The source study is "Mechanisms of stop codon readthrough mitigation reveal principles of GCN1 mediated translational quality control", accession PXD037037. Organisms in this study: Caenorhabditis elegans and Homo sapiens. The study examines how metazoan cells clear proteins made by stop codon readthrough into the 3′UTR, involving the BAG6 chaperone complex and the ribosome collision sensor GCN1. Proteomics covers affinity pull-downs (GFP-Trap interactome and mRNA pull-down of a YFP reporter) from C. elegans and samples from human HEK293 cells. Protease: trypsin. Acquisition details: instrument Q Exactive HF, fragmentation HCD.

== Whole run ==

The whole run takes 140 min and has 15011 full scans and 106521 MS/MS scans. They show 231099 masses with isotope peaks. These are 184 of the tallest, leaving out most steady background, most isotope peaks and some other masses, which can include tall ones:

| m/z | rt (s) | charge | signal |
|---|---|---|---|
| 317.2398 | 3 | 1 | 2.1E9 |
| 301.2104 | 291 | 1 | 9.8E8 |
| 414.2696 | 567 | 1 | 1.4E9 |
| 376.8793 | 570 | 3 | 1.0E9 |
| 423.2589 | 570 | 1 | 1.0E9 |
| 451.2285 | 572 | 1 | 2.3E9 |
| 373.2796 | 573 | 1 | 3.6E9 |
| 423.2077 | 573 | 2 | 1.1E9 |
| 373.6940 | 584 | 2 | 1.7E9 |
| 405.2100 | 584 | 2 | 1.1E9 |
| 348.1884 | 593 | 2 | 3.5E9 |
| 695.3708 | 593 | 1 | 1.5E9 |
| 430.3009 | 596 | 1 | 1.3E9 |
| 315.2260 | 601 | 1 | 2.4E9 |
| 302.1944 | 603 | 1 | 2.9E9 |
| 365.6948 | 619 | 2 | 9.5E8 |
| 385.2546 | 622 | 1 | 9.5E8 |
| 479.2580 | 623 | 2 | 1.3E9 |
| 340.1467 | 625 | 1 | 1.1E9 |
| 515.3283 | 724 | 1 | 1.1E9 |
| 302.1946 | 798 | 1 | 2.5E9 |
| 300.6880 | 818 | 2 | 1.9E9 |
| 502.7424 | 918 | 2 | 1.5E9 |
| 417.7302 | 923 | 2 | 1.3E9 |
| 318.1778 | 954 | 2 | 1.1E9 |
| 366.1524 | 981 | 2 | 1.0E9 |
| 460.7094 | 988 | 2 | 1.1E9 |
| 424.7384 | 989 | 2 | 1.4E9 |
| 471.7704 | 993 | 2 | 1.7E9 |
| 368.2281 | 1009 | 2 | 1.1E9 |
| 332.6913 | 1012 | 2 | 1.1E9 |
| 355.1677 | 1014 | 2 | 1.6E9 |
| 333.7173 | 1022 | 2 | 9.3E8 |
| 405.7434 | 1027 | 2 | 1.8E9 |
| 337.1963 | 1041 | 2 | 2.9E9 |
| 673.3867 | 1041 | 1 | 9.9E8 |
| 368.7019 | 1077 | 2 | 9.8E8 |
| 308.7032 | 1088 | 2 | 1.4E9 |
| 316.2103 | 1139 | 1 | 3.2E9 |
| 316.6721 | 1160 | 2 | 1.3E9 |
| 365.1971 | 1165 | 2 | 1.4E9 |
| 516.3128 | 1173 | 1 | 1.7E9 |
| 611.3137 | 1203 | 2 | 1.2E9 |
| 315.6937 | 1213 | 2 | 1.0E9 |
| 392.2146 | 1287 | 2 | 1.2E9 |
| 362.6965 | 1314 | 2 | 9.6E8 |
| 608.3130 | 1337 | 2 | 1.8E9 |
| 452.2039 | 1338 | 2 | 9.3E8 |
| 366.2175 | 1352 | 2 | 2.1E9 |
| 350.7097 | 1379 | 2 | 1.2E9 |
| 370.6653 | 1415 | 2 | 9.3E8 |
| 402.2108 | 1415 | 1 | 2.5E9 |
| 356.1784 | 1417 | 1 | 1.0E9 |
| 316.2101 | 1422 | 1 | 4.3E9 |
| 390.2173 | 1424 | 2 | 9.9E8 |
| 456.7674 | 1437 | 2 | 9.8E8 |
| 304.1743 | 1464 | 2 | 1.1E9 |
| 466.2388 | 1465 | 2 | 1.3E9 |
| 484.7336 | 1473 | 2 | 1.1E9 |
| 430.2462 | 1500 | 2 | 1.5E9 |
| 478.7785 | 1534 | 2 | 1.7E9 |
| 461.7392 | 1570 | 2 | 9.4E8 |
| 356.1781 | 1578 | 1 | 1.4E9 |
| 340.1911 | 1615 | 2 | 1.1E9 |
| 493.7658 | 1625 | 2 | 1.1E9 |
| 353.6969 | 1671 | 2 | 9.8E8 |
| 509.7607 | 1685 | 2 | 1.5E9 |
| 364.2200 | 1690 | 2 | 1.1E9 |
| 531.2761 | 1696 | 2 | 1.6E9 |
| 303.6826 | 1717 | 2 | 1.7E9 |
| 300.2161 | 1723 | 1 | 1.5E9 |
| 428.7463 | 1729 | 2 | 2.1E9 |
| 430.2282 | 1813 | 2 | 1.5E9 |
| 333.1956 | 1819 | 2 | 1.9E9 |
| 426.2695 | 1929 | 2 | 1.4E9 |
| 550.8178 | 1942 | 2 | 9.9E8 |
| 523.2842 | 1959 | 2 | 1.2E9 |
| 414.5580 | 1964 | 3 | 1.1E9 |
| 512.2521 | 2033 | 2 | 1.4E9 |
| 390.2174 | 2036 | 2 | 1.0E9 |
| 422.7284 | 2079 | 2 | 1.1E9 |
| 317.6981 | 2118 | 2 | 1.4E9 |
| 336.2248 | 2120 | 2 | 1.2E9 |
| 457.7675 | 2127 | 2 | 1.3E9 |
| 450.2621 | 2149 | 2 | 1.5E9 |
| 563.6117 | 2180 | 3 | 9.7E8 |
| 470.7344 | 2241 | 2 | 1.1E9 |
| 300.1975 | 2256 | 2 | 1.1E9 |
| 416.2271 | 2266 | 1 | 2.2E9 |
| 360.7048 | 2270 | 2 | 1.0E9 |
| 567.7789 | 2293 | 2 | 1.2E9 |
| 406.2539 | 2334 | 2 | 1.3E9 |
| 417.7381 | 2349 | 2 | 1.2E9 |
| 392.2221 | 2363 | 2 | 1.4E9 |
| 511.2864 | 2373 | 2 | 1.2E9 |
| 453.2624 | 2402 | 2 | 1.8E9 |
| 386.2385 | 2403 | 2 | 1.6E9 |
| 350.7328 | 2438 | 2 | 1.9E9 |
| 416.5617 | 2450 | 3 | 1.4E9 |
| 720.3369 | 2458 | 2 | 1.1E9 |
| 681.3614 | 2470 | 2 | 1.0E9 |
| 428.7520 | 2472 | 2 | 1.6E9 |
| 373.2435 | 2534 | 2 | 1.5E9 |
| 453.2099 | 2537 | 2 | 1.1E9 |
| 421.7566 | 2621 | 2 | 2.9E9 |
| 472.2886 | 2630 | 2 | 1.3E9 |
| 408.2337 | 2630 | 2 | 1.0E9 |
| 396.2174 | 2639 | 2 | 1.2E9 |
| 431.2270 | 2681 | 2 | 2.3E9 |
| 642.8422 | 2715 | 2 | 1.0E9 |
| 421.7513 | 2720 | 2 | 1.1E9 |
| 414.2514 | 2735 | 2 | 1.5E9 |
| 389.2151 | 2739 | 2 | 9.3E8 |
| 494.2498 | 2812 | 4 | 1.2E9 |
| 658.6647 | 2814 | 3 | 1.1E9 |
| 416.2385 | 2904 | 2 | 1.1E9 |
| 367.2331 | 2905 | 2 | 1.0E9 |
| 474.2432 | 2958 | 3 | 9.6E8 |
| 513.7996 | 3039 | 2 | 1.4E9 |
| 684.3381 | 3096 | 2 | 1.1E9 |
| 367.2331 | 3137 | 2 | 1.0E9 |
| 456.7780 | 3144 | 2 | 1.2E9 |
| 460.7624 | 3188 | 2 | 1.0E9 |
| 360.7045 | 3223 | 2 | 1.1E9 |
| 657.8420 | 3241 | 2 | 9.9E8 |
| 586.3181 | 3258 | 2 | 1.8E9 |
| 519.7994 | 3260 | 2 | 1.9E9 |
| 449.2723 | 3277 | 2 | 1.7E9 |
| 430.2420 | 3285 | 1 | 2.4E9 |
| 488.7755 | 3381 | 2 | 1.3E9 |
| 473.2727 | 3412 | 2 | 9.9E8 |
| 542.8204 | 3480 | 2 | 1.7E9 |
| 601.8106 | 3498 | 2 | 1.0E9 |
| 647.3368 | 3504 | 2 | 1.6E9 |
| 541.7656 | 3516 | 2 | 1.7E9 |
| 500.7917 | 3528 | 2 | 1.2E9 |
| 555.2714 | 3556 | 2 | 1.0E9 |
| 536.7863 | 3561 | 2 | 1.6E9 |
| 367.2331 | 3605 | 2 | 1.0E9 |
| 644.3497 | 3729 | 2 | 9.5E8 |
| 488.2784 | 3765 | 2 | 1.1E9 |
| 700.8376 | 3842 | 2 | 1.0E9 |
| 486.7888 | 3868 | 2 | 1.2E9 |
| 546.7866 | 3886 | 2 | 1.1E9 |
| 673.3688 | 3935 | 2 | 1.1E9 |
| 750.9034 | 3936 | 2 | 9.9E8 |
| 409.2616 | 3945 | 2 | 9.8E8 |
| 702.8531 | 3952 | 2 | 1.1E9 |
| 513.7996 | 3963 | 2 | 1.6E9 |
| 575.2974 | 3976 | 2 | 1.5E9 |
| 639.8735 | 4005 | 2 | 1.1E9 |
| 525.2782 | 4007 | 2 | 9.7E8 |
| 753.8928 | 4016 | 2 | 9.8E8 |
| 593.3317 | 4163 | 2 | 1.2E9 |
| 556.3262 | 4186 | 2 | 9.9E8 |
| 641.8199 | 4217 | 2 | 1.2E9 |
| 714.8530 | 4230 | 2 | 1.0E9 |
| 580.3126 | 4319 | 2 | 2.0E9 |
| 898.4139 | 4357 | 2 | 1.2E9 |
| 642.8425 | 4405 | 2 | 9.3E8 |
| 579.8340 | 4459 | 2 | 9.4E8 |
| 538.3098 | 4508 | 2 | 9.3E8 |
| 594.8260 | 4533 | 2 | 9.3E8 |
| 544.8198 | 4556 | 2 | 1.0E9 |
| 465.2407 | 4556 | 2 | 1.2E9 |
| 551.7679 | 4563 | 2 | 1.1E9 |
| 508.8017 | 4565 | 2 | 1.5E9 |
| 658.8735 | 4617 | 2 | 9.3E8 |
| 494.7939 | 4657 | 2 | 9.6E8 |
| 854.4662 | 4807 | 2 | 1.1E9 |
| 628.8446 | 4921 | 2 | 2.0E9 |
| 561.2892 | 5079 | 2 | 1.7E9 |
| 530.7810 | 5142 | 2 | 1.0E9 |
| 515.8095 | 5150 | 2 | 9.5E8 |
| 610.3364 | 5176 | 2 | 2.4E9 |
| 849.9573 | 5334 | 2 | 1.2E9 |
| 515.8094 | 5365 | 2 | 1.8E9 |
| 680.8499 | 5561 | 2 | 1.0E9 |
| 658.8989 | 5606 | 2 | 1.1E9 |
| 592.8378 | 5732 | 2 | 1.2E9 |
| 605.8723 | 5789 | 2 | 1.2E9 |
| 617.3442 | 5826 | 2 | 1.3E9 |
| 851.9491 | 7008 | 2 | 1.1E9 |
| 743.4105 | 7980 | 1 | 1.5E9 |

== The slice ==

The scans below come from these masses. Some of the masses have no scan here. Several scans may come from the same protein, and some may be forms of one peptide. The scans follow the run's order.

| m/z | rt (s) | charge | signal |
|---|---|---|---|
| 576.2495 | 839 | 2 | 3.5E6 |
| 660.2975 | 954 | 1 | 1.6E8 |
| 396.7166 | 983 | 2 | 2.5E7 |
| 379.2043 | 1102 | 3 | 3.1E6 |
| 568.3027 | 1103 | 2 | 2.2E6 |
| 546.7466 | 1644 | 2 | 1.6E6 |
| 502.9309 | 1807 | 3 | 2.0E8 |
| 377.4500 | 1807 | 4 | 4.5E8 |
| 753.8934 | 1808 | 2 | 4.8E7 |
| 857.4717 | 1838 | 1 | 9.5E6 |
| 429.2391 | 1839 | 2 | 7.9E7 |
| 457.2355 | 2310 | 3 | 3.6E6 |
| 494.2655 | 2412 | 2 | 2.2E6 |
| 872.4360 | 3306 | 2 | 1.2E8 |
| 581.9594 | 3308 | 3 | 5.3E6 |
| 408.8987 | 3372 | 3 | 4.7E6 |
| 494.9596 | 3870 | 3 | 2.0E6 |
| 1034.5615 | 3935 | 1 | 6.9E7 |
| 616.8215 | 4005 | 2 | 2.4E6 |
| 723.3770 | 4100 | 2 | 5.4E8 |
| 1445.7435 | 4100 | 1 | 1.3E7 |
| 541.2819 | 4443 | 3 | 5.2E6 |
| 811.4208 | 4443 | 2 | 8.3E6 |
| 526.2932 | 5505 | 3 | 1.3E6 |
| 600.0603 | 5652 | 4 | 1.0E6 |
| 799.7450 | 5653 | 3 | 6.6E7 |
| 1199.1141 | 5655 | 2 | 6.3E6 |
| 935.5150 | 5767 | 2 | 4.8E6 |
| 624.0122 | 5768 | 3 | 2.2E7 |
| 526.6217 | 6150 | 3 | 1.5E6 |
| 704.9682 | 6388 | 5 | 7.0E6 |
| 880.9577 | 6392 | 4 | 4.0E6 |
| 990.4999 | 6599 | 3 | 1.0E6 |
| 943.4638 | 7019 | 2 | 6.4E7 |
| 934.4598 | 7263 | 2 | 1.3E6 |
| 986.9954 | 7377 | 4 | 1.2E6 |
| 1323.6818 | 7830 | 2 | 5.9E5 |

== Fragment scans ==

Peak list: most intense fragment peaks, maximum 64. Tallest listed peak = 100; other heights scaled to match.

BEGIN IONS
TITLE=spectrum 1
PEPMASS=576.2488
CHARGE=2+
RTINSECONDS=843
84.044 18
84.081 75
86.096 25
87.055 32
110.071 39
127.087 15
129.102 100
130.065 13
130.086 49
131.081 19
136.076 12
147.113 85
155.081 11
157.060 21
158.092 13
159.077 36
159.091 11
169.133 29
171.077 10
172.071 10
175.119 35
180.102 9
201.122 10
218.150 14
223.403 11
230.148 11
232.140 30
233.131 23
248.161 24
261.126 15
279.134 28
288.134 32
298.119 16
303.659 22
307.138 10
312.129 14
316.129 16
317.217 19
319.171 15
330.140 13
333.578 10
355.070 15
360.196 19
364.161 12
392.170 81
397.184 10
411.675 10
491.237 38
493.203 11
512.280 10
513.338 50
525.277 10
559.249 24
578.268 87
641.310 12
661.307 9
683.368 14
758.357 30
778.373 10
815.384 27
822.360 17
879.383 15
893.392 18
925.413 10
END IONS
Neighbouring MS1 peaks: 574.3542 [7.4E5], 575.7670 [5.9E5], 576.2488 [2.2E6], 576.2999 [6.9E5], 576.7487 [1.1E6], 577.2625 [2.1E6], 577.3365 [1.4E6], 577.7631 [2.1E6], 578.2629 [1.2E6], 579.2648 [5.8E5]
Peptide: TGNGPM(+15.99)SVC(+57.02)GR (prob. 99%)
From: Double-stranded RNA-binding protein Staufen homolog 1 (STAU1, O95793, Homo sapiens)
Ion assignments: 175.119 (y1); 232.140 (y2); 392.170 (y3); 491.237 (y4); 578.268 (y5); 822.360 (y7); 879.383 (y8); 159.077 (b2); 330.140 (b4); 158.092 (y1-NH3); 661.307 (y6-CH4SO); 758.357 (y7-CH4SO); 815.384 (y8-CH4SO); 312.129 (b4-H2O); 131.081 (a2); 87.055 (imm(N))

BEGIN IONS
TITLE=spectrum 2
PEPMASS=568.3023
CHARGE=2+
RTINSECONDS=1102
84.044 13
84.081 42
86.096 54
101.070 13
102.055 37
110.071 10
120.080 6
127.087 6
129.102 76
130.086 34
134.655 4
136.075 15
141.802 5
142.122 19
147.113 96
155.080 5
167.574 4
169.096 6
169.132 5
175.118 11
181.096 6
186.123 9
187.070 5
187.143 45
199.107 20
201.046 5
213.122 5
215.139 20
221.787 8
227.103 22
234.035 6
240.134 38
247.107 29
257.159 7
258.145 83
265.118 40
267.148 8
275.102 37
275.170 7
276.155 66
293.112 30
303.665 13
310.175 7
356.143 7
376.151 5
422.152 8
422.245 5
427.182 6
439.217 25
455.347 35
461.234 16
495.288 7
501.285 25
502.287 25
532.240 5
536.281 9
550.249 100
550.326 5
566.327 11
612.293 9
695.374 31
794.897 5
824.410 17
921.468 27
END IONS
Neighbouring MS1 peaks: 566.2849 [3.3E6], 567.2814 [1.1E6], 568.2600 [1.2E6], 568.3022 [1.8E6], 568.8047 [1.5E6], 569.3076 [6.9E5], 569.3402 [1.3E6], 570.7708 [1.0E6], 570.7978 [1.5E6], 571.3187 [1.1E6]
Peptide: ITPEEAK(+57.02)YK (prob. 90%)
From: Small ribosomal subunit protein eS4, X isoform (RPS4X, P62701, Homo sapiens)
Ion assignments: 147.113 (y1); 310.175 (y2); 495.288 (y3); 566.327 (y4); 695.374 (y5); 824.410 (y6); 921.468 (y7); 461.234 (y7++); 215.139 (b2); 129.102 (y1-H2O); 130.086 (y1-NH3); 187.143 (a2); 356.143 (PEE internal); 427.182 (PEEA internal); 612.293 (PEEAK(+57.02) internal); 84.044 (imm(E-H2O)); 84.081 (imm(K-NH3)); 86.096 (imm(L/I)); 102.055 (imm(E)); 136.075 (imm(Y))

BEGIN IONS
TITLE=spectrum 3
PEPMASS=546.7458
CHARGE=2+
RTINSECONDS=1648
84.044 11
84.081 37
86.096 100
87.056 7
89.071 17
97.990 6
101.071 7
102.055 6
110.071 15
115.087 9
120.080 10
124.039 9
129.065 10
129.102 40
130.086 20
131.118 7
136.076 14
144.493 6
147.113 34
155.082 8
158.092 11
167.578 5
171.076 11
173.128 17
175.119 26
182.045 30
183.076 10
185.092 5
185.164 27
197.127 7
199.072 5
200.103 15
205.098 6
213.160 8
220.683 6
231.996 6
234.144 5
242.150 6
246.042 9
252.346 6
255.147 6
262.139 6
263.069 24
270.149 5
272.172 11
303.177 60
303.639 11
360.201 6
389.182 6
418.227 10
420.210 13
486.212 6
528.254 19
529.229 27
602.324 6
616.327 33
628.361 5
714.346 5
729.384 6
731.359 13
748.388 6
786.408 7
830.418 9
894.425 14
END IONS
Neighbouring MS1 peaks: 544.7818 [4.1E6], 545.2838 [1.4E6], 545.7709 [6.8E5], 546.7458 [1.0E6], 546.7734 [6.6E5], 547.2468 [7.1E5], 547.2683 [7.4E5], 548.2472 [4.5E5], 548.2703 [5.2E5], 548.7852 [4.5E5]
Peptide: DM(+15.99)VDPVTGDK (prob. 99%)
From: Nitric oxide synthase-interacting protein (NOSIP, Q9Y314, Homo sapiens)
Ion assignments: 147.113 (y1); 262.139 (y2); 420.210 (y4); 616.327 (y6); 731.359 (y7); 830.418 (y8); 263.069 (b2); 129.102 (y1-H2O); 130.086 (y1-NH3); 199.072 (b2-CH4SO); 84.081 (imm(K-NH3))

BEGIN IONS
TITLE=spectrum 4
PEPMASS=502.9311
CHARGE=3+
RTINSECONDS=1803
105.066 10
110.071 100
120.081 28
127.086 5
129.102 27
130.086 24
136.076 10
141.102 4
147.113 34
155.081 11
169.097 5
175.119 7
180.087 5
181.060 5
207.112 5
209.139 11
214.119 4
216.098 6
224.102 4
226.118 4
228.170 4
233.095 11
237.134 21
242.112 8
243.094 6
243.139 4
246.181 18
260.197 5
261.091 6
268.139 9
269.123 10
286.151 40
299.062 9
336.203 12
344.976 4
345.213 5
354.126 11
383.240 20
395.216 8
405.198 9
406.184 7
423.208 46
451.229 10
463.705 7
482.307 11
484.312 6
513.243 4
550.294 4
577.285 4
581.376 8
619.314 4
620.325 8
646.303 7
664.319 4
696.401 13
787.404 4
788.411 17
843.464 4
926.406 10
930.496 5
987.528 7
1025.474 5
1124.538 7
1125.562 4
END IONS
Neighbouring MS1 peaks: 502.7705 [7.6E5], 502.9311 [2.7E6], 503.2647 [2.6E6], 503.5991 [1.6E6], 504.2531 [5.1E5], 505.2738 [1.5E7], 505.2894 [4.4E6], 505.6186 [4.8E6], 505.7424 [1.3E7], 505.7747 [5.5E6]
Peptide: ERHPGSFDVVHVK (prob. 99%)
From: Small ribosomal subunit protein eS4, X isoform (RPS4X, P62701, Homo sapiens) (or a close relative)
Ion assignments: 147.113 (y1); 246.181 (y2); 383.240 (y3); 482.307 (y4); 581.376 (y5); 696.401 (y6); 843.464 (y7); 930.496 (y8); 987.528 (y9); 286.151 (b2); 423.208 (b3); 577.285 (b5); 664.319 (b6); 926.406 (b8); 463.705 (b8++); 1025.474 (b9); 513.243 (b9++); 1124.538 (b10); 129.102 (y1-H2O); 130.086 (y1-NH3); 228.170 (y2-H2O); 268.139 (b2-H2O); 269.123 (b2-NH3); 405.198 (b3-H2O); 406.184 (b3-NH3); 646.303 (b6-H2O); 395.216 (a3); 127.086 (PG-CO internal); 155.081 (PG internal); 209.139 (VH-CO internal); 224.102 (PGS-H2O internal); 237.134 (VH internal); 242.112 (PGS internal); 336.203 (VVH internal); 451.229 (DVVH internal); 110.071 (imm(H)); 120.081 (imm(F))

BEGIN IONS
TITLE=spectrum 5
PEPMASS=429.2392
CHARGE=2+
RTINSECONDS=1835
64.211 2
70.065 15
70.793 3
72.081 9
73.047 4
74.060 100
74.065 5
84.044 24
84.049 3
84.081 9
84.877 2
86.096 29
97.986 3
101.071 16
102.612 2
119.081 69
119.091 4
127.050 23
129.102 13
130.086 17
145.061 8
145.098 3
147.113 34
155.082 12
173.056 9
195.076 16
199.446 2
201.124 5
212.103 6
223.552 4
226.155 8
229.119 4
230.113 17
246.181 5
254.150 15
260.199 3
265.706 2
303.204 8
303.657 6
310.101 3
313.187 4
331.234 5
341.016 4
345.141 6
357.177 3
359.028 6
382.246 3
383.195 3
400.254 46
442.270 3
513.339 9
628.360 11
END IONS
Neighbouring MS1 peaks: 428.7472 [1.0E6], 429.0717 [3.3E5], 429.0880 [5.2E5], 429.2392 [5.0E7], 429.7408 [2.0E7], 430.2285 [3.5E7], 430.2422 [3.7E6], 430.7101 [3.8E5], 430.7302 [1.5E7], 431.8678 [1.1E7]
Peptide: TQDLPGVK (prob. 99%)
From: Small ribosomal subunit protein uS12m (MRPS12, O15235, Homo sapiens)
Ion assignments: 147.113 (y1); 246.181 (y2); 303.204 (y3); 400.254 (y4); 513.339 (y5); 628.360 (y6); 230.113 (b2); 345.141 (b3); 129.102 (y1-H2O); 130.086 (y1-NH3); 382.246 (y4-H2O); 212.103 (b2-H2O); 74.060 (a1); 155.082 (PG internal); 201.124 (DL-CO internal); 229.119 (DL internal); 254.150 (PGV internal); 357.177 (QDL internal); 383.195 (DLPG internal); 70.065 (imm(P)); 72.081 (imm(V)); 84.044 (imm(Q-NH3)); 84.081 (imm(K-NH3)); 86.096 (imm(L/I)); 101.071 (imm(Q))

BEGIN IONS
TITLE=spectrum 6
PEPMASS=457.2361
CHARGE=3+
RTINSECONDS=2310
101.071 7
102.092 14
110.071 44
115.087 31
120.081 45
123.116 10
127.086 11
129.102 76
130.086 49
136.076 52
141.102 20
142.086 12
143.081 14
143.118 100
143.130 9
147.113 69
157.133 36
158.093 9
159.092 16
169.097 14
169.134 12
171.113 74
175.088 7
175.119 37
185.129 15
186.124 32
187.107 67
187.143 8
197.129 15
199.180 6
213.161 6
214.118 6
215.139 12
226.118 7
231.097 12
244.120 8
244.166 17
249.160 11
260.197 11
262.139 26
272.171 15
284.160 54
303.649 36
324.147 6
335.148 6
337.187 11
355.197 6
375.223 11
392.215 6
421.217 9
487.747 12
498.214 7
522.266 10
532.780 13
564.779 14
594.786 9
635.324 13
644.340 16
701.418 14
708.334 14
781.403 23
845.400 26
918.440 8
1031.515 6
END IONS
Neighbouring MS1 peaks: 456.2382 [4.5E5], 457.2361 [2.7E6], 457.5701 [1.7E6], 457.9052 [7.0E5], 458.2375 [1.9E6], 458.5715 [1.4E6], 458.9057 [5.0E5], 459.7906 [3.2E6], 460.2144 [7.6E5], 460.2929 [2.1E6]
Peptide: VAAPK(+58.01)HWM(+15.99)LDK (prob. 75%); or anything else (prob. 25%)
From: Small ribosomal subunit protein eS4, X isoform (RPS4X, P62701, Homo sapiens) (or a close relative), if the peptide is right
Ion assignments: 147.113 (y1); 262.139 (y2); 375.223 (y3); 522.266 (y4); 708.334 (y5); 845.400 (y6); 1031.515 (y7); 564.779 (y8++); 171.113 (b2); 129.102 (y1-H2O); 130.086 (y1-NH3); 781.403 (y6-CH4SO); 532.780 (y8-CH4SO++); 644.340 (b6-H2O); 143.118 (a2); 355.197 (APK(+58.01) internal); 421.217 (PK(+58.01)H internal); 110.071 (imm(H)); 159.092 (imm(W))

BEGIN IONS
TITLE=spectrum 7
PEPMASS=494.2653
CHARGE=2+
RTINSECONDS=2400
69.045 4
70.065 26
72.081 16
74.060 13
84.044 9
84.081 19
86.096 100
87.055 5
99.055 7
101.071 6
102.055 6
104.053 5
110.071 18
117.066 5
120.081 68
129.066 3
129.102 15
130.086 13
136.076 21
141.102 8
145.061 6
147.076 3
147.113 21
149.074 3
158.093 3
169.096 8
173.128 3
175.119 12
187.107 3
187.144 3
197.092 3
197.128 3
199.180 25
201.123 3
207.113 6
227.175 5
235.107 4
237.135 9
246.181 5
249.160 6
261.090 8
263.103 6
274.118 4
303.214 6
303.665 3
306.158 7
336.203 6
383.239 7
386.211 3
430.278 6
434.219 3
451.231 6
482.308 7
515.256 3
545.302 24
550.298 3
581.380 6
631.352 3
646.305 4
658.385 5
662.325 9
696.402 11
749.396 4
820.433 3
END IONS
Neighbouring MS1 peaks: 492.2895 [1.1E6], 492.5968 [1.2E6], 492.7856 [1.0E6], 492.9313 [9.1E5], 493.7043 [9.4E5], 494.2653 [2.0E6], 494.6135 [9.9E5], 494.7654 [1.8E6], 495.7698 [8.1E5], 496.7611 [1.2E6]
Compared with scan 4, this peptide measures about 519.26 Da lighter. Recurring here: scan 4's y1, y2, y3, y4, y5 and y6. Shifted by that mass: that scan's b6 to 145.061 (b2 here).
Peptide: GSFDVVHVK (prob. 99%)
From: Small ribosomal subunit protein eS4, X isoform (RPS4X, P62701, Homo sapiens) (or a close relative)
Ion assignments: 147.113 (y1); 246.181 (y2); 383.239 (y3); 482.308 (y4); 581.380 (y5); 696.402 (y6); 145.061 (b2); 129.102 (y1-H2O); 130.086 (y1-NH3); 274.118 (b3-H2O); 117.066 (a2); 336.203 (VVH internal); 451.231 (DVVH internal); 72.081 (imm(V)); 84.081 (imm(K-NH3)); 110.071 (imm(H)); 120.081 (imm(F))

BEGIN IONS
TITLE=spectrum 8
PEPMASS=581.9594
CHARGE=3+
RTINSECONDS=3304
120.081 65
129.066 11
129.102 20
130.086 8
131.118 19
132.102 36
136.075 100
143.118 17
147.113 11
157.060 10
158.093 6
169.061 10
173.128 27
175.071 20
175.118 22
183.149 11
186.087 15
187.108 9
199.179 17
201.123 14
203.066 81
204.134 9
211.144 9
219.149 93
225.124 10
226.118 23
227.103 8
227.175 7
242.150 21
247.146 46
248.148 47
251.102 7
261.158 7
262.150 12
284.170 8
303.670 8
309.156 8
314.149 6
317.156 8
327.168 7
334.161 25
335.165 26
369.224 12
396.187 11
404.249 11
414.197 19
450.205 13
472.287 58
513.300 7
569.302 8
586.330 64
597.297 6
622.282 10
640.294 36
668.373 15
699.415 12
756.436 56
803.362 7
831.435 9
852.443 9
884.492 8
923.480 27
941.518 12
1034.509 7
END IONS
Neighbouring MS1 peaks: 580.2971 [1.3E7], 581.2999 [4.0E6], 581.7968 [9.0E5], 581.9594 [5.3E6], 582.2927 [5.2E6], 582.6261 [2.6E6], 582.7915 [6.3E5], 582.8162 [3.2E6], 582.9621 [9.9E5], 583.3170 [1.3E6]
Peptide: PQTSPEYGQGINPISR (prob. 99%)
From: Double-stranded RNA-binding protein Staufen homolog 1 (STAU1, O95793, Homo sapiens)
Ion assignments: 175.118 (y1); 262.150 (y2); 472.287 (y4); 586.330 (y5); 699.415 (y6); 756.436 (y7); 884.492 (y8); 941.518 (y9); 226.118 (b2); 327.168 (b3); 414.197 (b4); 640.294 (b6); 803.362 (b7); 158.093 (y1-NH3); 569.302 (y5-NH3); 309.156 (b3-H2O); 396.187 (b4-H2O); 622.282 (b6-H2O); 136.075 (imm(Y))

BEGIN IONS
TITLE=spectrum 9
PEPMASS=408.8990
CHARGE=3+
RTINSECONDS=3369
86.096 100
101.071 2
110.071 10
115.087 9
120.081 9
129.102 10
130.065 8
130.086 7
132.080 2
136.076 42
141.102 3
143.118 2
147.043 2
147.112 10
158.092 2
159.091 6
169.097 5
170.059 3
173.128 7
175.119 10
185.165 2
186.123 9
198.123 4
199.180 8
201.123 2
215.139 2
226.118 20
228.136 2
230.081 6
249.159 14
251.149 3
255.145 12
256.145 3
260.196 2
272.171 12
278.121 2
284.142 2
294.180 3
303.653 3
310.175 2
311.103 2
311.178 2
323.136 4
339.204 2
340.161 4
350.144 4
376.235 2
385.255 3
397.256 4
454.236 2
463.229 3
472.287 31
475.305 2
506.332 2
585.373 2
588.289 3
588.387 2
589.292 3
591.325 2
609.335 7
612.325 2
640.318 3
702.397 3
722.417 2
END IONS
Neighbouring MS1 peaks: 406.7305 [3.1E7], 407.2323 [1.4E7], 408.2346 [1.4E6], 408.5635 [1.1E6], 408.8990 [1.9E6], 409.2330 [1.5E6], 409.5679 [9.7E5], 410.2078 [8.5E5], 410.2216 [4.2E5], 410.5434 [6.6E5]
Peptide: GNK(+57.02)PWISLPR (prob. 60%); or (+57.02)-GNKPWISLPR (prob. 10%); or anything else (prob. 30%)
From: Small ribosomal subunit protein eS4, X isoform (RPS4X, P62701, Homo sapiens) (or a close relative), if the peptide is right
Ion assignments under the best match: 175.119 (y1); 272.171 (y2); 385.255 (y3); 472.287 (y4); 585.373 (y5); 454.236 (b4); 640.318 (b5); 158.092 (y1-NH3); 255.145 (y2-NH3); 228.136 (y4-NH3++); 340.161 (b3-NH3); 612.325 (a5); 173.128 (IS-CO internal); 201.123 (IS internal); 86.096 (imm(L/I)); 159.091 (imm(W))

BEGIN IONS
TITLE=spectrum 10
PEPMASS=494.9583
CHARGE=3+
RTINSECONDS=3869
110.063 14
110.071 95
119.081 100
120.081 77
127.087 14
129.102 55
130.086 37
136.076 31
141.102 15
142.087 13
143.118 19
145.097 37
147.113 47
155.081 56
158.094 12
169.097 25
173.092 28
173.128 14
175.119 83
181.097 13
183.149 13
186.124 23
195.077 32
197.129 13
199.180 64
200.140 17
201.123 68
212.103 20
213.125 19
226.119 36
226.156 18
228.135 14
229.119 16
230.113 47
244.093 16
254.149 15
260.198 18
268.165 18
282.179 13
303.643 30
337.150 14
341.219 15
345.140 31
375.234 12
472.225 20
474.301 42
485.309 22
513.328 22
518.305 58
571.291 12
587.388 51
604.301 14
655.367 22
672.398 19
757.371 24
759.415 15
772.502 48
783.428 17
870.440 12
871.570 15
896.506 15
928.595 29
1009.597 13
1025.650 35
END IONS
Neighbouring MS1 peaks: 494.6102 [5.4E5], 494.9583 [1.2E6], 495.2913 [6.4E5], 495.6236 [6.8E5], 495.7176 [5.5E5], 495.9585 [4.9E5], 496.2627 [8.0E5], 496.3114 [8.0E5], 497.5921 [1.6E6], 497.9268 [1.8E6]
Relative to scan 5, the neutral mass is about 625.39 Da heavier. Shared peaks include that scan's b2 and b3. Shifted by that mass: scan 5's y1 to 772.502 (y6 here), y2 to 871.570 (y7 here), y3 to 928.595 (y8 here), y4 to 1025.650 (y9 here).
Peptide: TQDLPGVK(+57.02)LTVVR (prob. 90%)
From: Small ribosomal subunit protein uS12m (MRPS12, O15235, Homo sapiens)
Ion assignments: 175.119 (y1); 474.301 (y4); 587.388 (y5); 772.502 (y6); 871.570 (y7); 928.595 (y8); 1025.650 (y9); 513.328 (y9++); 230.113 (b2); 345.140 (b3); 158.094 (y1-NH3); 212.103 (b2-H2O); 254.149 (PGV internal); 268.165 (LPG internal)

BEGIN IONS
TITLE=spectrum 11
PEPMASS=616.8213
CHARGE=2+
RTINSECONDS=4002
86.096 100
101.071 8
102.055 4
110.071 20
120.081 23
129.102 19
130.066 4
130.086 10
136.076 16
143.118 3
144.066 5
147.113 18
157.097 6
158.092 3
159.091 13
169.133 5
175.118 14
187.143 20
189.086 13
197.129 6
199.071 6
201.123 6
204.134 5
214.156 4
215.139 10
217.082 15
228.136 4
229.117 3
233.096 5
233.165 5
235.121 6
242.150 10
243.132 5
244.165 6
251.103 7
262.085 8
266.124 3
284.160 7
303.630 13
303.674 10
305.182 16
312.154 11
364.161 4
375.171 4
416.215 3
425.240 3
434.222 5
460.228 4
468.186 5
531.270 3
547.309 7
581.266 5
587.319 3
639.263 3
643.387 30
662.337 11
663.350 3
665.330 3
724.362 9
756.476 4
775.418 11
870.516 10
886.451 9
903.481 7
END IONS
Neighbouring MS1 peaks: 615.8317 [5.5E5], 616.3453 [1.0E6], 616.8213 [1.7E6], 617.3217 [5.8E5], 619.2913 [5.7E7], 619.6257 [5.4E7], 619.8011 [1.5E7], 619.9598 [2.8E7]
Peptide: DTIQIDLETGK (prob. 99%)
From: Small ribosomal subunit protein eS4, X isoform (RPS4X, P62701, Homo sapiens)
Ion assignments: 147.113 (y1); 204.134 (y2); 305.182 (y3); 434.222 (y4); 547.309 (y5); 662.337 (y6); 775.418 (y7); 903.481 (y8); 217.082 (b2); 129.102 (y1-H2O); 130.086 (y1-NH3); 416.215 (y4-H2O); 886.451 (y8-NH3); 199.071 (b2-H2O); 312.154 (b3-H2O); 189.086 (a2); 187.143 (TI-CO internal); 197.129 (TI-H2O internal); 201.123 (ID-CO internal); 214.156 (IQ-CO internal); 215.139 (TI internal); 229.117 (ID internal); 242.150 (IQ internal); 243.132 (LE internal); 86.096 (imm(L/I)); 101.071 (imm(Q)); 102.055 (imm(E))

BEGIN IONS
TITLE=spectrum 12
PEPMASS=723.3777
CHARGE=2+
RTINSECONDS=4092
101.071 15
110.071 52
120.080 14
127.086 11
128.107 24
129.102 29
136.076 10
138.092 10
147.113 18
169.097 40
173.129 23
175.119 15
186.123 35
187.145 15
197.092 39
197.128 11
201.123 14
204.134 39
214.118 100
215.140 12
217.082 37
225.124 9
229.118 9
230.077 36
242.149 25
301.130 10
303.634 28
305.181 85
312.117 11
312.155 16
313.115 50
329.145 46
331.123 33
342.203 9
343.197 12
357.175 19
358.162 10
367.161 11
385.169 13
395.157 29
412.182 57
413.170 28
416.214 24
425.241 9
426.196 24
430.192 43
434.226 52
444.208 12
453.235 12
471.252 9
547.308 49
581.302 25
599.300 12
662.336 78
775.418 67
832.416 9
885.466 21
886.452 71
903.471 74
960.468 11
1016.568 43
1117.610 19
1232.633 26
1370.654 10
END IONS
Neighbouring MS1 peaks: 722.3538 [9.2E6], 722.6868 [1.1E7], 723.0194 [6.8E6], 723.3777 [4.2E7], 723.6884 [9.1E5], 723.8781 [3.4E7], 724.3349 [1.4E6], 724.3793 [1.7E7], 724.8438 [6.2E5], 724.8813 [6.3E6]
Against scan 11, this peptide measures about 213.11 Da heavier. Shared peaks include that scan's y1, y2, y3, y4, y5, y6, y7 and y8. Shifted by that mass: that scan's b2 to 430.192 (b4 here).
Peptide: VNDTIQIDLETGK (prob. 99%)
From: Small ribosomal subunit protein eS4, X isoform (RPS4X, P62701, Homo sapiens)
Ion assignments: 147.113 (y1); 204.134 (y2); 305.181 (y3); 434.226 (y4); 547.308 (y5); 662.336 (y6); 775.418 (y7); 903.471 (y8); 1016.568 (y9); 1117.610 (y10); 1232.633 (y11); 214.118 (b2); 329.145 (b3); 430.192 (b4); 129.102 (y1-H2O); 416.214 (y4-H2O); 885.466 (y8-H2O); 886.452 (y8-NH3); 197.092 (b2-NH3); 312.117 (b3-NH3); 412.182 (b4-H2O); 413.170 (b4-NH3); 186.123 (a2); 187.145 (TI-CO internal); 197.128 (TI-H2O internal); 201.123 (ID-CO internal); 215.140 (TI internal); 217.082 (DT internal); 229.118 (ID internal); 230.077 (ND internal); 242.149 (IQ internal); 313.115 (NDT-H2O internal); 331.123 (NDT internal); 342.203 (IDL internal); 343.197 (TIQ internal); 357.175 (QID internal); 358.162 (DLE internal); 444.208 (NDTI internal); 101.071 (imm(Q))

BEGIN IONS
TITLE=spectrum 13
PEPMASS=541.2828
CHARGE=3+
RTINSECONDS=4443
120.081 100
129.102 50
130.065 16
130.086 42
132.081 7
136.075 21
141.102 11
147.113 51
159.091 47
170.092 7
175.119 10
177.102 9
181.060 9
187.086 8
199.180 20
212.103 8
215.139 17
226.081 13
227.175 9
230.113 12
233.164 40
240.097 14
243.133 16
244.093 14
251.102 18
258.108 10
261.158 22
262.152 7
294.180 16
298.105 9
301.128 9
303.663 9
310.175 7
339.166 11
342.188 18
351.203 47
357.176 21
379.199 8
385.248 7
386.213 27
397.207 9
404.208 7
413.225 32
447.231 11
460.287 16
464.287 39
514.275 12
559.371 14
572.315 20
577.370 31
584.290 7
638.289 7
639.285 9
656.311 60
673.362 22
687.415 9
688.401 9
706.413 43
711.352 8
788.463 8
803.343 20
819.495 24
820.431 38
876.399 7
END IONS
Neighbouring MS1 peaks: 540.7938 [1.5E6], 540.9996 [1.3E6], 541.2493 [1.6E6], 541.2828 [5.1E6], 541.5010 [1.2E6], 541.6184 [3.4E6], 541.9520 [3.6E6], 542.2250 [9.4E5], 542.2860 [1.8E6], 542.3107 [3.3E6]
Peptide: RNAAENM(+15.99)LEILGFK (prob. 99%)
From: Double-stranded RNA-binding protein Staufen homolog 1 (STAU1, O95793, Homo sapiens)
Ion assignments: 147.113 (y1); 294.180 (y2); 351.203 (y3); 464.287 (y4); 577.370 (y5); 706.413 (y6); 819.495 (y7); 342.188 (b3); 413.225 (b4); 656.311 (b6); 803.343 (b7); 129.102 (y1-H2O); 130.086 (y1-NH3); 688.401 (y6-H2O); 639.285 (b6-NH3); 199.180 (IL-CO internal); 215.139 (LE-CO internal); 226.081 (EN-H2O internal); 227.175 (IL internal); 243.133 (LE internal); 244.093 (EN internal); 120.081 (imm(F))

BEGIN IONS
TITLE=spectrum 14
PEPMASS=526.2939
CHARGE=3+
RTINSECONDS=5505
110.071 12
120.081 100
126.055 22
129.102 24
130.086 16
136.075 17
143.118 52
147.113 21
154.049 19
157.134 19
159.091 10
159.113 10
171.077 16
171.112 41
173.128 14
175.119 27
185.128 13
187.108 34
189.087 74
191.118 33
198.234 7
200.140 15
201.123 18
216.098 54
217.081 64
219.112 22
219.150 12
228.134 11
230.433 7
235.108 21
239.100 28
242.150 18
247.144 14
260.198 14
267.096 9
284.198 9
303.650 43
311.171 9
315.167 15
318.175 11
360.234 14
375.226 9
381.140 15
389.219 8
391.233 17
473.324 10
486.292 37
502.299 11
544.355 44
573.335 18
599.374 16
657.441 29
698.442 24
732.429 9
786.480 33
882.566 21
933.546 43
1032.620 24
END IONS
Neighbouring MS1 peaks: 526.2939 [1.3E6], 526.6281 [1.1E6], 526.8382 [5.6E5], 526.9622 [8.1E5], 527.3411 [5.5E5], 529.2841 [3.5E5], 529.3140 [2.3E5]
Peptide: SEISQVFEIALK(+57.02)R (prob. 90%)
From: Double-stranded RNA-binding protein Staufen homolog 1 (STAU1, O95793, Homo sapiens)
Ion assignments: 175.119 (y1); 360.234 (y2); 473.324 (y3); 544.355 (y4); 657.441 (y5); 786.480 (y6); 933.546 (y7); 1032.620 (y8); 217.081 (b2); 189.087 (a2); 315.167 (SQV internal); 120.081 (imm(F))

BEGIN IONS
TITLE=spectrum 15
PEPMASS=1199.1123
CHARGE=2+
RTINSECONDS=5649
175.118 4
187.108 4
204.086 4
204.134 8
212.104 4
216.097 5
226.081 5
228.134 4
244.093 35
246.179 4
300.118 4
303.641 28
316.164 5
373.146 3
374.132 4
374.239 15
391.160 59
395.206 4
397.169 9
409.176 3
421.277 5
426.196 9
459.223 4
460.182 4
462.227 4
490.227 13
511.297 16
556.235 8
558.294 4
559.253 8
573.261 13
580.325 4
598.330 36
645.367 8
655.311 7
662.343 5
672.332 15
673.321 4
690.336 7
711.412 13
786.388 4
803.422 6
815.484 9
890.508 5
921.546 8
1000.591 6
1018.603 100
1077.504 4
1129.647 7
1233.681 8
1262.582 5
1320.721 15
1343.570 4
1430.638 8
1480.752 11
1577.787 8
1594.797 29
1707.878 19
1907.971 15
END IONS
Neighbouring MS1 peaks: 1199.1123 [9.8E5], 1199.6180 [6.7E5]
Peptide: NEFVSLINC(+57.02)SSQPPLISHGIGK (prob. 99%)
From: Double-stranded RNA-binding protein Staufen homolog 1 (STAU1, O95793, Homo sapiens)
Ion assignments: 204.134 (y2); 374.239 (y4); 511.297 (y5); 598.330 (y6); 711.412 (y7); 921.546 (y9); 1018.603 (y10); 1233.681 (y12); 1320.721 (y13); 1480.752 (y14); 1594.797 (y15); 1707.878 (y16); 244.093 (b2); 391.160 (b3); 490.227 (b4); 690.336 (b6); 803.422 (b7); 1077.504 (b9); 187.108 (y2-NH3); 1000.591 (y10-H2O); 226.081 (b2-H2O); 373.146 (b3-H2O); 374.132 (b3-NH3); 559.253 (b5-H2O); 672.332 (b6-H2O); 673.321 (b6-NH3); 216.097 (a2); 228.134 (IN internal); 421.277 (PPLI internal); 645.367 (PPLISH internal)

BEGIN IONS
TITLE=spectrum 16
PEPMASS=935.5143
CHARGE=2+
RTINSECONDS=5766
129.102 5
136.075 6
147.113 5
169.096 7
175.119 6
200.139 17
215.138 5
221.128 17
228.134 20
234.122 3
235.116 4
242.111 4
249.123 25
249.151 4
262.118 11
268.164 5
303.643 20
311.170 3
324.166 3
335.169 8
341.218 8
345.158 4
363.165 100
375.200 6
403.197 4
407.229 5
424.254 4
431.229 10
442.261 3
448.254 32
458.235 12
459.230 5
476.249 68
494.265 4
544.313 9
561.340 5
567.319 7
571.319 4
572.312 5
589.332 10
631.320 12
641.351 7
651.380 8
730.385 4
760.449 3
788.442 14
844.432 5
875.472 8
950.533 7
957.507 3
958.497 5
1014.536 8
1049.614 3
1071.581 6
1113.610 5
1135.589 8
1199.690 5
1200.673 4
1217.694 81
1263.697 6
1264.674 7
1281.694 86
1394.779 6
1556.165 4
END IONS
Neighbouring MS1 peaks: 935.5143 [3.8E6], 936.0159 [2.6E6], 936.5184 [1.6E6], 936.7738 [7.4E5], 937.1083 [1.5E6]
Peptide: TFNLIPAVGLNVHSM(+15.99)LK (prob. 99%)
From: Large ribosomal subunit protein uL4m (MRPL4, Q9BYD3, Homo sapiens)
Ion assignments: 147.113 (y1); 407.229 (y3); 494.265 (y4); 631.320 (y5); 730.385 (y6); 844.432 (y7); 957.507 (y8); 1014.536 (y9); 1113.610 (y10); 1281.694 (y12); 641.351 (y12++); 1394.779 (y13); 249.123 (b2); 363.165 (b3); 476.249 (b4); 589.332 (b5); 129.102 (y1-H2O); 567.319 (y5-CH4SO); 950.533 (y9-CH4SO); 1049.614 (y10-CH4SO); 1217.694 (y12-CH4SO); 1264.674 (y12-NH3); 345.158 (b3-H2O); 458.235 (b4-H2O); 571.319 (b5-H2O); 221.128 (a2); 335.169 (a3); 448.254 (a4); 561.340 (a5); 169.096 (PA internal); 200.139 (NL-CO internal); 228.134 (NL internal); 234.122 (FN-CO internal); 262.118 (FN internal); 268.164 (PAV internal); 324.166 (VHS internal); 341.218 (NLI internal); 375.200 (FNL internal)

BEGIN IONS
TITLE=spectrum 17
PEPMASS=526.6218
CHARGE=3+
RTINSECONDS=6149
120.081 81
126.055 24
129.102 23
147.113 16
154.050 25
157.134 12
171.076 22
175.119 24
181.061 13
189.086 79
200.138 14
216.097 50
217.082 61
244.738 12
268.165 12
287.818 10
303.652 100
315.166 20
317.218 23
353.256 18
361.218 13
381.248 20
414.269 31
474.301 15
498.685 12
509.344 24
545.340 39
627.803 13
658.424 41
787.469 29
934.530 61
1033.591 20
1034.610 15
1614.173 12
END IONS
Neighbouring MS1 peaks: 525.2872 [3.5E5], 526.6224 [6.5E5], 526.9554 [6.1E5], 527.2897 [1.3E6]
Against scan 14, the neutral mass is about 0.98 Da heavier. The peaks in common include scan 14's b2 and y1. Shifted by that mass: that scan's y2 to 361.218, y3 to 474.301, y4 to 545.340, y5 to 658.424, y6 to 787.469.
Peptide: SEISQVFEIALK(+58.01)R (prob. 75%); or anything else (prob. 25%)
From: Double-stranded RNA-binding protein Staufen homolog 1 (STAU1, O95793, Homo sapiens), if the peptide is right
Ion assignments: 175.119 (y1); 361.218 (y2); 474.301 (y3); 545.340 (y4); 658.424 (y5); 787.469 (y6); 934.530 (y7); 1033.591 (y8); 217.082 (b2); 189.086 (a2); 216.097 (SQ internal); 315.166 (SQV internal); 120.081 (imm(F))

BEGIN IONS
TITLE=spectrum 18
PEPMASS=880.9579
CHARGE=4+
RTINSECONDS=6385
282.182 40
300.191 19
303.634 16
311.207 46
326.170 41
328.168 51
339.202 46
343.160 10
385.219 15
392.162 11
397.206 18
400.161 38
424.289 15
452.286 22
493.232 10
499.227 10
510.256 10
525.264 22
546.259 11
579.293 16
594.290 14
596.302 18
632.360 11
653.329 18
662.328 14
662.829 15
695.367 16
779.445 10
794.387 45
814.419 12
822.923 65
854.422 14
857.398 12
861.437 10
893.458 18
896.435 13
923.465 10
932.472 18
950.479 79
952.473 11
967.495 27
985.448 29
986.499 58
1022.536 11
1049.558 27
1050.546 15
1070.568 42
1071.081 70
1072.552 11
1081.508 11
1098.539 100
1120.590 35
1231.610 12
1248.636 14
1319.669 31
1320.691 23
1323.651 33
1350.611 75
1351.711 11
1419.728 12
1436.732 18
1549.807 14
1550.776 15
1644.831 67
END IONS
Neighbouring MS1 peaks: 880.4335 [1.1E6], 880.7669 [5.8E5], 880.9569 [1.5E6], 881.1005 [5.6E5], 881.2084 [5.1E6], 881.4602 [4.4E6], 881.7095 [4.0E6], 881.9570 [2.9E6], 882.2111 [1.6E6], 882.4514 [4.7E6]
Peptide: MPYLSHQQLPAGILPMVPEVAQAVGVSQGHHTK (prob. 99%)
From: Double-stranded RNA-binding protein Staufen homolog 1 (STAU1, O95793, Homo sapiens)
Ion assignments: 385.219 (y3); 579.293 (y5); 794.387 (y7); 893.458 (y8); 950.479 (y9); 1049.558 (y10); 1120.590 (y11); 1248.636 (y12); 1319.669 (y13); 1644.831 (y16); 822.923 (y16++); 986.499 (y19++); 392.162 (b3); 857.398 (b7); 985.448 (b8); 493.232 (b8++); 1098.539 (b9); 1323.651 (b12); 662.328 (b12++); 1436.732 (b13); 1549.807 (b14); 932.472 (y9-H2O); 1231.610 (y12-NH3); 814.419 (y16-NH3++); 1081.508 (b9-NH3); 653.329 (b12-H2O++); 282.182 (LPA internal); 326.170 (VPE internal); 328.168 (PMV internal); 339.202 (QLP internal); 397.206 (PEVA internal); 452.286 (PAGIL internal); 525.264 (PEVAQ internal); 596.302 (PEVAQA internal); 662.829 (b12++ iso1)

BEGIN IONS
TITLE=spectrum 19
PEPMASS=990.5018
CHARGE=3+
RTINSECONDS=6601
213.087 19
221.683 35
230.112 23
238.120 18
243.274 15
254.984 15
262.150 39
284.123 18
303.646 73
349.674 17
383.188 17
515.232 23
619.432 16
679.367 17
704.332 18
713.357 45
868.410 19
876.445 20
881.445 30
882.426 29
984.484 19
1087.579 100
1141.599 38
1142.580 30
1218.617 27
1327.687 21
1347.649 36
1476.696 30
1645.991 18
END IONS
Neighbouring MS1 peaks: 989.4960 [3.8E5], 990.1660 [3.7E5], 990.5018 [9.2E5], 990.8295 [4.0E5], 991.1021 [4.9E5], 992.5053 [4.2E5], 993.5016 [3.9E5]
Peptide: RWGDSVLLVDLTHEEMPQSIVEATSR isolated at M+1 (prob. 90%)
From: Large ribosomal subunit protein uL4m (MRPL4, Q9BYD3, Homo sapiens)
Ion assignments: 262.150 (y2); 1087.579 (y10); 1218.617 (y11); 1347.649 (y12); 1476.696 (y13); 515.232 (b4); 1141.599 (b10); 383.188 (b3-NH3); 984.484 (precursor-NH3+++)

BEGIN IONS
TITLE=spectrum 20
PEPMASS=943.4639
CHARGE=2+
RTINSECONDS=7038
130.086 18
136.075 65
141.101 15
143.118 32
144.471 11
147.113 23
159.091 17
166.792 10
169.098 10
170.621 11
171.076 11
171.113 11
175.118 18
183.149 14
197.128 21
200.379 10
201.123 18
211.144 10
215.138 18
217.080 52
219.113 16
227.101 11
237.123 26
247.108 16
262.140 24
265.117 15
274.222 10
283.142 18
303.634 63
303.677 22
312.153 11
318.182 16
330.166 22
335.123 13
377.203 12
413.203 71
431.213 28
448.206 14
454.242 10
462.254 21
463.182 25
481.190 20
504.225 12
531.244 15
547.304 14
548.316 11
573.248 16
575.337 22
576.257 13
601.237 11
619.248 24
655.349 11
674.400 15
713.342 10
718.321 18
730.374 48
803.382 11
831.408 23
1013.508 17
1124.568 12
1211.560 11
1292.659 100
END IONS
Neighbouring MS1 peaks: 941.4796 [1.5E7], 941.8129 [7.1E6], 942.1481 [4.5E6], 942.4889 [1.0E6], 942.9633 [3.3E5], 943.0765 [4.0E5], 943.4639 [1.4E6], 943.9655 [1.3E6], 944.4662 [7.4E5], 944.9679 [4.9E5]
Peptide: TDITYPAGFMDVISIDK (prob. 99%)
From: Small ribosomal subunit protein eS4, X isoform (RPS4X, P62701, Homo sapiens)
Ion assignments: 147.113 (y1); 262.140 (y2); 462.254 (y4); 575.337 (y5); 674.400 (y6); 1124.568 (y10); 1292.659 (y12); 217.080 (b2); 330.166 (b3); 431.213 (b4); 130.086 (y1-NH3); 312.153 (b3-H2O); 413.203 (b4-H2O); 576.257 (b5-H2O); 504.225 (PAGFM internal); 136.075 (imm(Y))

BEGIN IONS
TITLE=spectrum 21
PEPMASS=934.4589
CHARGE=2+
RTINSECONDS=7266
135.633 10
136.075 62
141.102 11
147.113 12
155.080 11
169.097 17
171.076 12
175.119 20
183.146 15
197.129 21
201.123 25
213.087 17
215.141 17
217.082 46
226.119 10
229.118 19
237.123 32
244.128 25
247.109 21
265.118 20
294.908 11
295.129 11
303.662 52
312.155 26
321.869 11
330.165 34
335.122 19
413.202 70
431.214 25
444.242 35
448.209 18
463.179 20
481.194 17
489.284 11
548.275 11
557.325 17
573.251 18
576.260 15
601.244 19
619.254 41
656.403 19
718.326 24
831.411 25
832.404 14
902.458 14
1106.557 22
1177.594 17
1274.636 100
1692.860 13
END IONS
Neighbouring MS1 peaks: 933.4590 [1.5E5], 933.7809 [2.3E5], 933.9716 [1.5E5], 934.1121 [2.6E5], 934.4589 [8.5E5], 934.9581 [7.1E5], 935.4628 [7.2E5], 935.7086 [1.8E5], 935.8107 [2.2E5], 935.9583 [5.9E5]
Relative to scan 20, the neutral mass is about 18.01 Da lighter. The peaks in common include that scan's b2, b3, b4 and y1. Shifted by that mass: that scan's y2 to 244.128, y4 to 444.242, y5 to 557.325, y6 to 656.403, y10 to 1106.557.
Peptide: TDITYPAGFMDVISID(-18.01)K (prob. 90%)
From: Small ribosomal subunit protein eS4, X isoform (RPS4X, P62701, Homo sapiens)
Ion assignments: 147.113 (y1); 244.128 (y2); 444.242 (y4); 557.325 (y5); 656.403 (y6); 902.458 (y8); 1106.557 (y10); 1177.594 (y11); 1274.636 (y12); 217.082 (b2); 330.165 (b3); 431.214 (b4); 226.119 (y2-H2O); 312.155 (b3-H2O); 413.202 (b4-H2O); 576.260 (b5-H2O); 141.102 (PA-CO internal); 169.097 (PA internal); 197.129 (IT-H2O internal); 201.123 (IS internal); 215.141 (IT internal); 229.118 (DI internal); 237.123 (TY-CO internal); 247.109 (TY-H2O internal); 265.118 (TY internal); 619.254 (PAGFMD internal); 136.075 (imm(Y))

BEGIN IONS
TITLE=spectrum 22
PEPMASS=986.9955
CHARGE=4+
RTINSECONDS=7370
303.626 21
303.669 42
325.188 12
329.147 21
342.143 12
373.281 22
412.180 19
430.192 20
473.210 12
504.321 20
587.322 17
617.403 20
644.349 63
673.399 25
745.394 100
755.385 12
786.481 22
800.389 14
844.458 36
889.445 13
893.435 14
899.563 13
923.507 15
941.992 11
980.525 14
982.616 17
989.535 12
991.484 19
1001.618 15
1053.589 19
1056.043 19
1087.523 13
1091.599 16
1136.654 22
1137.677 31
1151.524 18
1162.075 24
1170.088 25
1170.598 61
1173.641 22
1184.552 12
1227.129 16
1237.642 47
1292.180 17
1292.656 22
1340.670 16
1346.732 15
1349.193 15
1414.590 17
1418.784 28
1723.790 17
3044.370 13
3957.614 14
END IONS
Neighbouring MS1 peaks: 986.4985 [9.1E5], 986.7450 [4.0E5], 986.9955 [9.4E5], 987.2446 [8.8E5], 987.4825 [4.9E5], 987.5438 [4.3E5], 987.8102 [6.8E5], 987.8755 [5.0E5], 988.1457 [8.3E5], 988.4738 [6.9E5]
Peptide: VNDTIQIDLETGKITDFIKFDTGNLC(+57.02)M(+15.99)VTGGANLGR isolated at M+2 (prob. 45%); or VNDTIQIDLETGKITDFIKFDTGN(+0.98)LC(+57.02)M(+15.99)VTGGANLGR isolated at M+1 (prob. 15%); or anything else (prob. 40%)
From: Small ribosomal subunit protein eS4, X isoform (RPS4X, P62701, Homo sapiens), if the peptide is right
Ion assignments under the best match: 587.322 (y6); 644.349 (y7); 745.394 (y8); 844.458 (y9); 991.484 (y10); 1151.524 (y11); 329.147 (b3); 430.192 (b4); 1087.523 (y11-CH4SO); 412.180 (b4-H2O)

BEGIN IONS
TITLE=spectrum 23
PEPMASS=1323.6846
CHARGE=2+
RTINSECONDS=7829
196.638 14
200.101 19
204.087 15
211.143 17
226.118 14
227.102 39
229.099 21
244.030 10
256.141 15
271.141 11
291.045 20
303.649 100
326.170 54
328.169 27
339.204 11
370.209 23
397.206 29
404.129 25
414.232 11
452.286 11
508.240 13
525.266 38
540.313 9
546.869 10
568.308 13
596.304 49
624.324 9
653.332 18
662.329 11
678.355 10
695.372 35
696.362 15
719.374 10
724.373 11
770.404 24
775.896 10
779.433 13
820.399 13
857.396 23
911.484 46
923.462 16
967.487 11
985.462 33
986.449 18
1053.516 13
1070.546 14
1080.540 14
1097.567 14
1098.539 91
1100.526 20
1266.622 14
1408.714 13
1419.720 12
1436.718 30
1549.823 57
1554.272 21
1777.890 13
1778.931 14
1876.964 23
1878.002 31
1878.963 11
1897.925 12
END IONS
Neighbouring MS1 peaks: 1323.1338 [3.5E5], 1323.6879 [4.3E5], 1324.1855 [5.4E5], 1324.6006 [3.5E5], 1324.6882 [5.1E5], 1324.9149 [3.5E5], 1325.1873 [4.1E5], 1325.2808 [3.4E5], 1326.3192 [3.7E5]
Against scan 18, this peptide measures about 874.45 Da lighter. Shared peaks include scan 18's b7, b8, b9, b12++, b13 and b14.
Peptide: MPYLSHQQLPAGILPMVPEVAQAVG (prob. 90%)
From: Double-stranded RNA-binding protein Staufen homolog 1 (STAU1, O95793, Homo sapiens)
Ion assignments: 770.404 (y8); 1097.567 (y11); 229.099 (b2); 857.396 (b7); 985.462 (b8); 1098.539 (b9); 1266.622 (b11); 662.329 (b12++); 1436.718 (b13); 1549.823 (b14); 1777.890 (b16); 1876.964 (b17); 1080.540 (b9-H2O); 653.332 (b12-H2O++); 1419.720 (b13-NH3); 1070.546 (a9); 226.118 (PAG internal); 271.141 (AQA internal); 326.170 (VPE internal); 328.169 (PMV internal); 339.204 (QLP internal); 370.209 (QQL internal); 397.206 (PEVA internal); 452.286 (PAGIL internal); 525.266 (PEVAQ internal); 596.304 (PEVAQA internal)

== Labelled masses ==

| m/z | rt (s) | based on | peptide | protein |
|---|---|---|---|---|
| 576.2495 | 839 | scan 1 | TGNGPM(+15.99)SVC(+57.02)GR | STAU1 |
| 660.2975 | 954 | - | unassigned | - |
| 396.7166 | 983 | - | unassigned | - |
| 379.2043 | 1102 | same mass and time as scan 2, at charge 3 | ITPEEAK(+57.02)YK | RPS4X |
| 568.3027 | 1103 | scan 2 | ITPEEAK(+57.02)YK | RPS4X |
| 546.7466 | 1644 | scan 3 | DM(+15.99)VDPVTGDK | NOSIP |
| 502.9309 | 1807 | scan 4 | ERHPGSFDVVHVK | RPS4X (or a close relative) |
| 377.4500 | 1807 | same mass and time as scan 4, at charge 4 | ERHPGSFDVVHVK | RPS4X (or a close relative) |
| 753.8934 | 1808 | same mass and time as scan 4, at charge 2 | ERHPGSFDVVHVK | RPS4X (or a close relative) |
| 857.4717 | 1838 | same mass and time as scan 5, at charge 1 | TQDLPGVK | MRPS12 |
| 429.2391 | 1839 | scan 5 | TQDLPGVK | MRPS12 |
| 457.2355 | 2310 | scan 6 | VAAPK(+58.01)HWM(+15.99)LDK (uncertain) | RPS4X (or a close relative), if the peptide is right |
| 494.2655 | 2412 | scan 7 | GSFDVVHVK | RPS4X (or a close relative) |
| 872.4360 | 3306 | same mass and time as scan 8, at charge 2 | PQTSPEYGQGINPISR | STAU1 |
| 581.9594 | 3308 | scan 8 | PQTSPEYGQGINPISR | STAU1 |
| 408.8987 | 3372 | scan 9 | GNK(+57.02)PWISLPR (uncertain) | RPS4X (or a close relative), if the peptide is right |
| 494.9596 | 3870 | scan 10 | TQDLPGVK(+57.02)LTVVR | MRPS12 |
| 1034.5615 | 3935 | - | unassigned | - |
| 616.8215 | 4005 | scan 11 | DTIQIDLETGK | RPS4X |
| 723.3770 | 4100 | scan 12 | VNDTIQIDLETGK | RPS4X |
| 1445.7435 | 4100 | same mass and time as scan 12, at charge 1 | VNDTIQIDLETGK | RPS4X |
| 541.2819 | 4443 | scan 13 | RNAAENM(+15.99)LEILGFK | STAU1 |
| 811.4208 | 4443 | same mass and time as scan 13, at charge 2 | RNAAENM(+15.99)LEILGFK | STAU1 |
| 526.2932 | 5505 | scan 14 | SEISQVFEIALK(+57.02)R | STAU1 |
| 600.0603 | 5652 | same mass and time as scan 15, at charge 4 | NEFVSLINC(+57.02)SSQPPLISHGIGK | STAU1 |
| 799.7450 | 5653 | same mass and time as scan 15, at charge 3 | NEFVSLINC(+57.02)SSQPPLISHGIGK | STAU1 |
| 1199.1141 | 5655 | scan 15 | NEFVSLINC(+57.02)SSQPPLISHGIGK | STAU1 |
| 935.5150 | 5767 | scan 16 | TFNLIPAVGLNVHSM(+15.99)LK | MRPL4 |
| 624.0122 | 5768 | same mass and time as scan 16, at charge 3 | TFNLIPAVGLNVHSM(+15.99)LK | MRPL4 |
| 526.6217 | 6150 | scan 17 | SEISQVFEIALK(+58.01)R (uncertain) | STAU1, if the peptide is right |
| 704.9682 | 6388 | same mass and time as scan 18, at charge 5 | MPYLSHQQLPAGILPMVPEVAQAVGVSQGHHTK | STAU1 |
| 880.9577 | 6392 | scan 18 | MPYLSHQQLPAGILPMVPEVAQAVGVSQGHHTK | STAU1 |
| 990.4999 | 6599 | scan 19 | RWGDSVLLVDLTHEEMPQSIVEATSR isolated at M+1 | MRPL4 |
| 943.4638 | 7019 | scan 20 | TDITYPAGFMDVISIDK | RPS4X |
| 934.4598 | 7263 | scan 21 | TDITYPAGFMDVISID(-18.01)K | RPS4X |
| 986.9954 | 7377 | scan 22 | VNDTIQIDLETGKITDFIKFDTGNLC(+57.02)M(+15.99)VTGGANLGR isolated at M+2 (only a guess) | RPS4X, if the peptide is right |
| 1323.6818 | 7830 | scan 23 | MPYLSHQQLPAGILPMVPEVAQAVG | STAU1 |

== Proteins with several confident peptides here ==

- Scans 1, 8, 13, 14, 15, 18 and 23: 7 peptides of Double-stranded RNA-binding protein Staufen homolog 1 (STAU1, O95793, Homo sapiens). These scans cover residues 184-196, 275-290, 342-355, 405-437, 515-536 and 566-576 of its 577 residues. Scan 17 may belong here too.
- Scans 2, 4, 7, 11, 12, 20 and 21: 6 peptides of Small ribosomal subunit protein eS4, X isoform (RPS4X, P62701, Homo sapiens). These scans cover residues 78-94, 114-122, 156-168 and 199-211 of its 263 residues. 2 of the peptides could also come from a close relative. Scans 6, 9 and 22 may belong here too.
- Scans 5 and 10: 2 peptides of Small ribosomal subunit protein uS12m (MRPS12, O15235, Homo sapiens). These scans cover residues 115-127 of its 138 residues.
- Scans 16 and 19: 2 peptides of Large ribosomal subunit protein uL4m (MRPL4, Q9BYD3, Homo sapiens). These scans cover residues 211-236 and 239-255 of its 311 residues.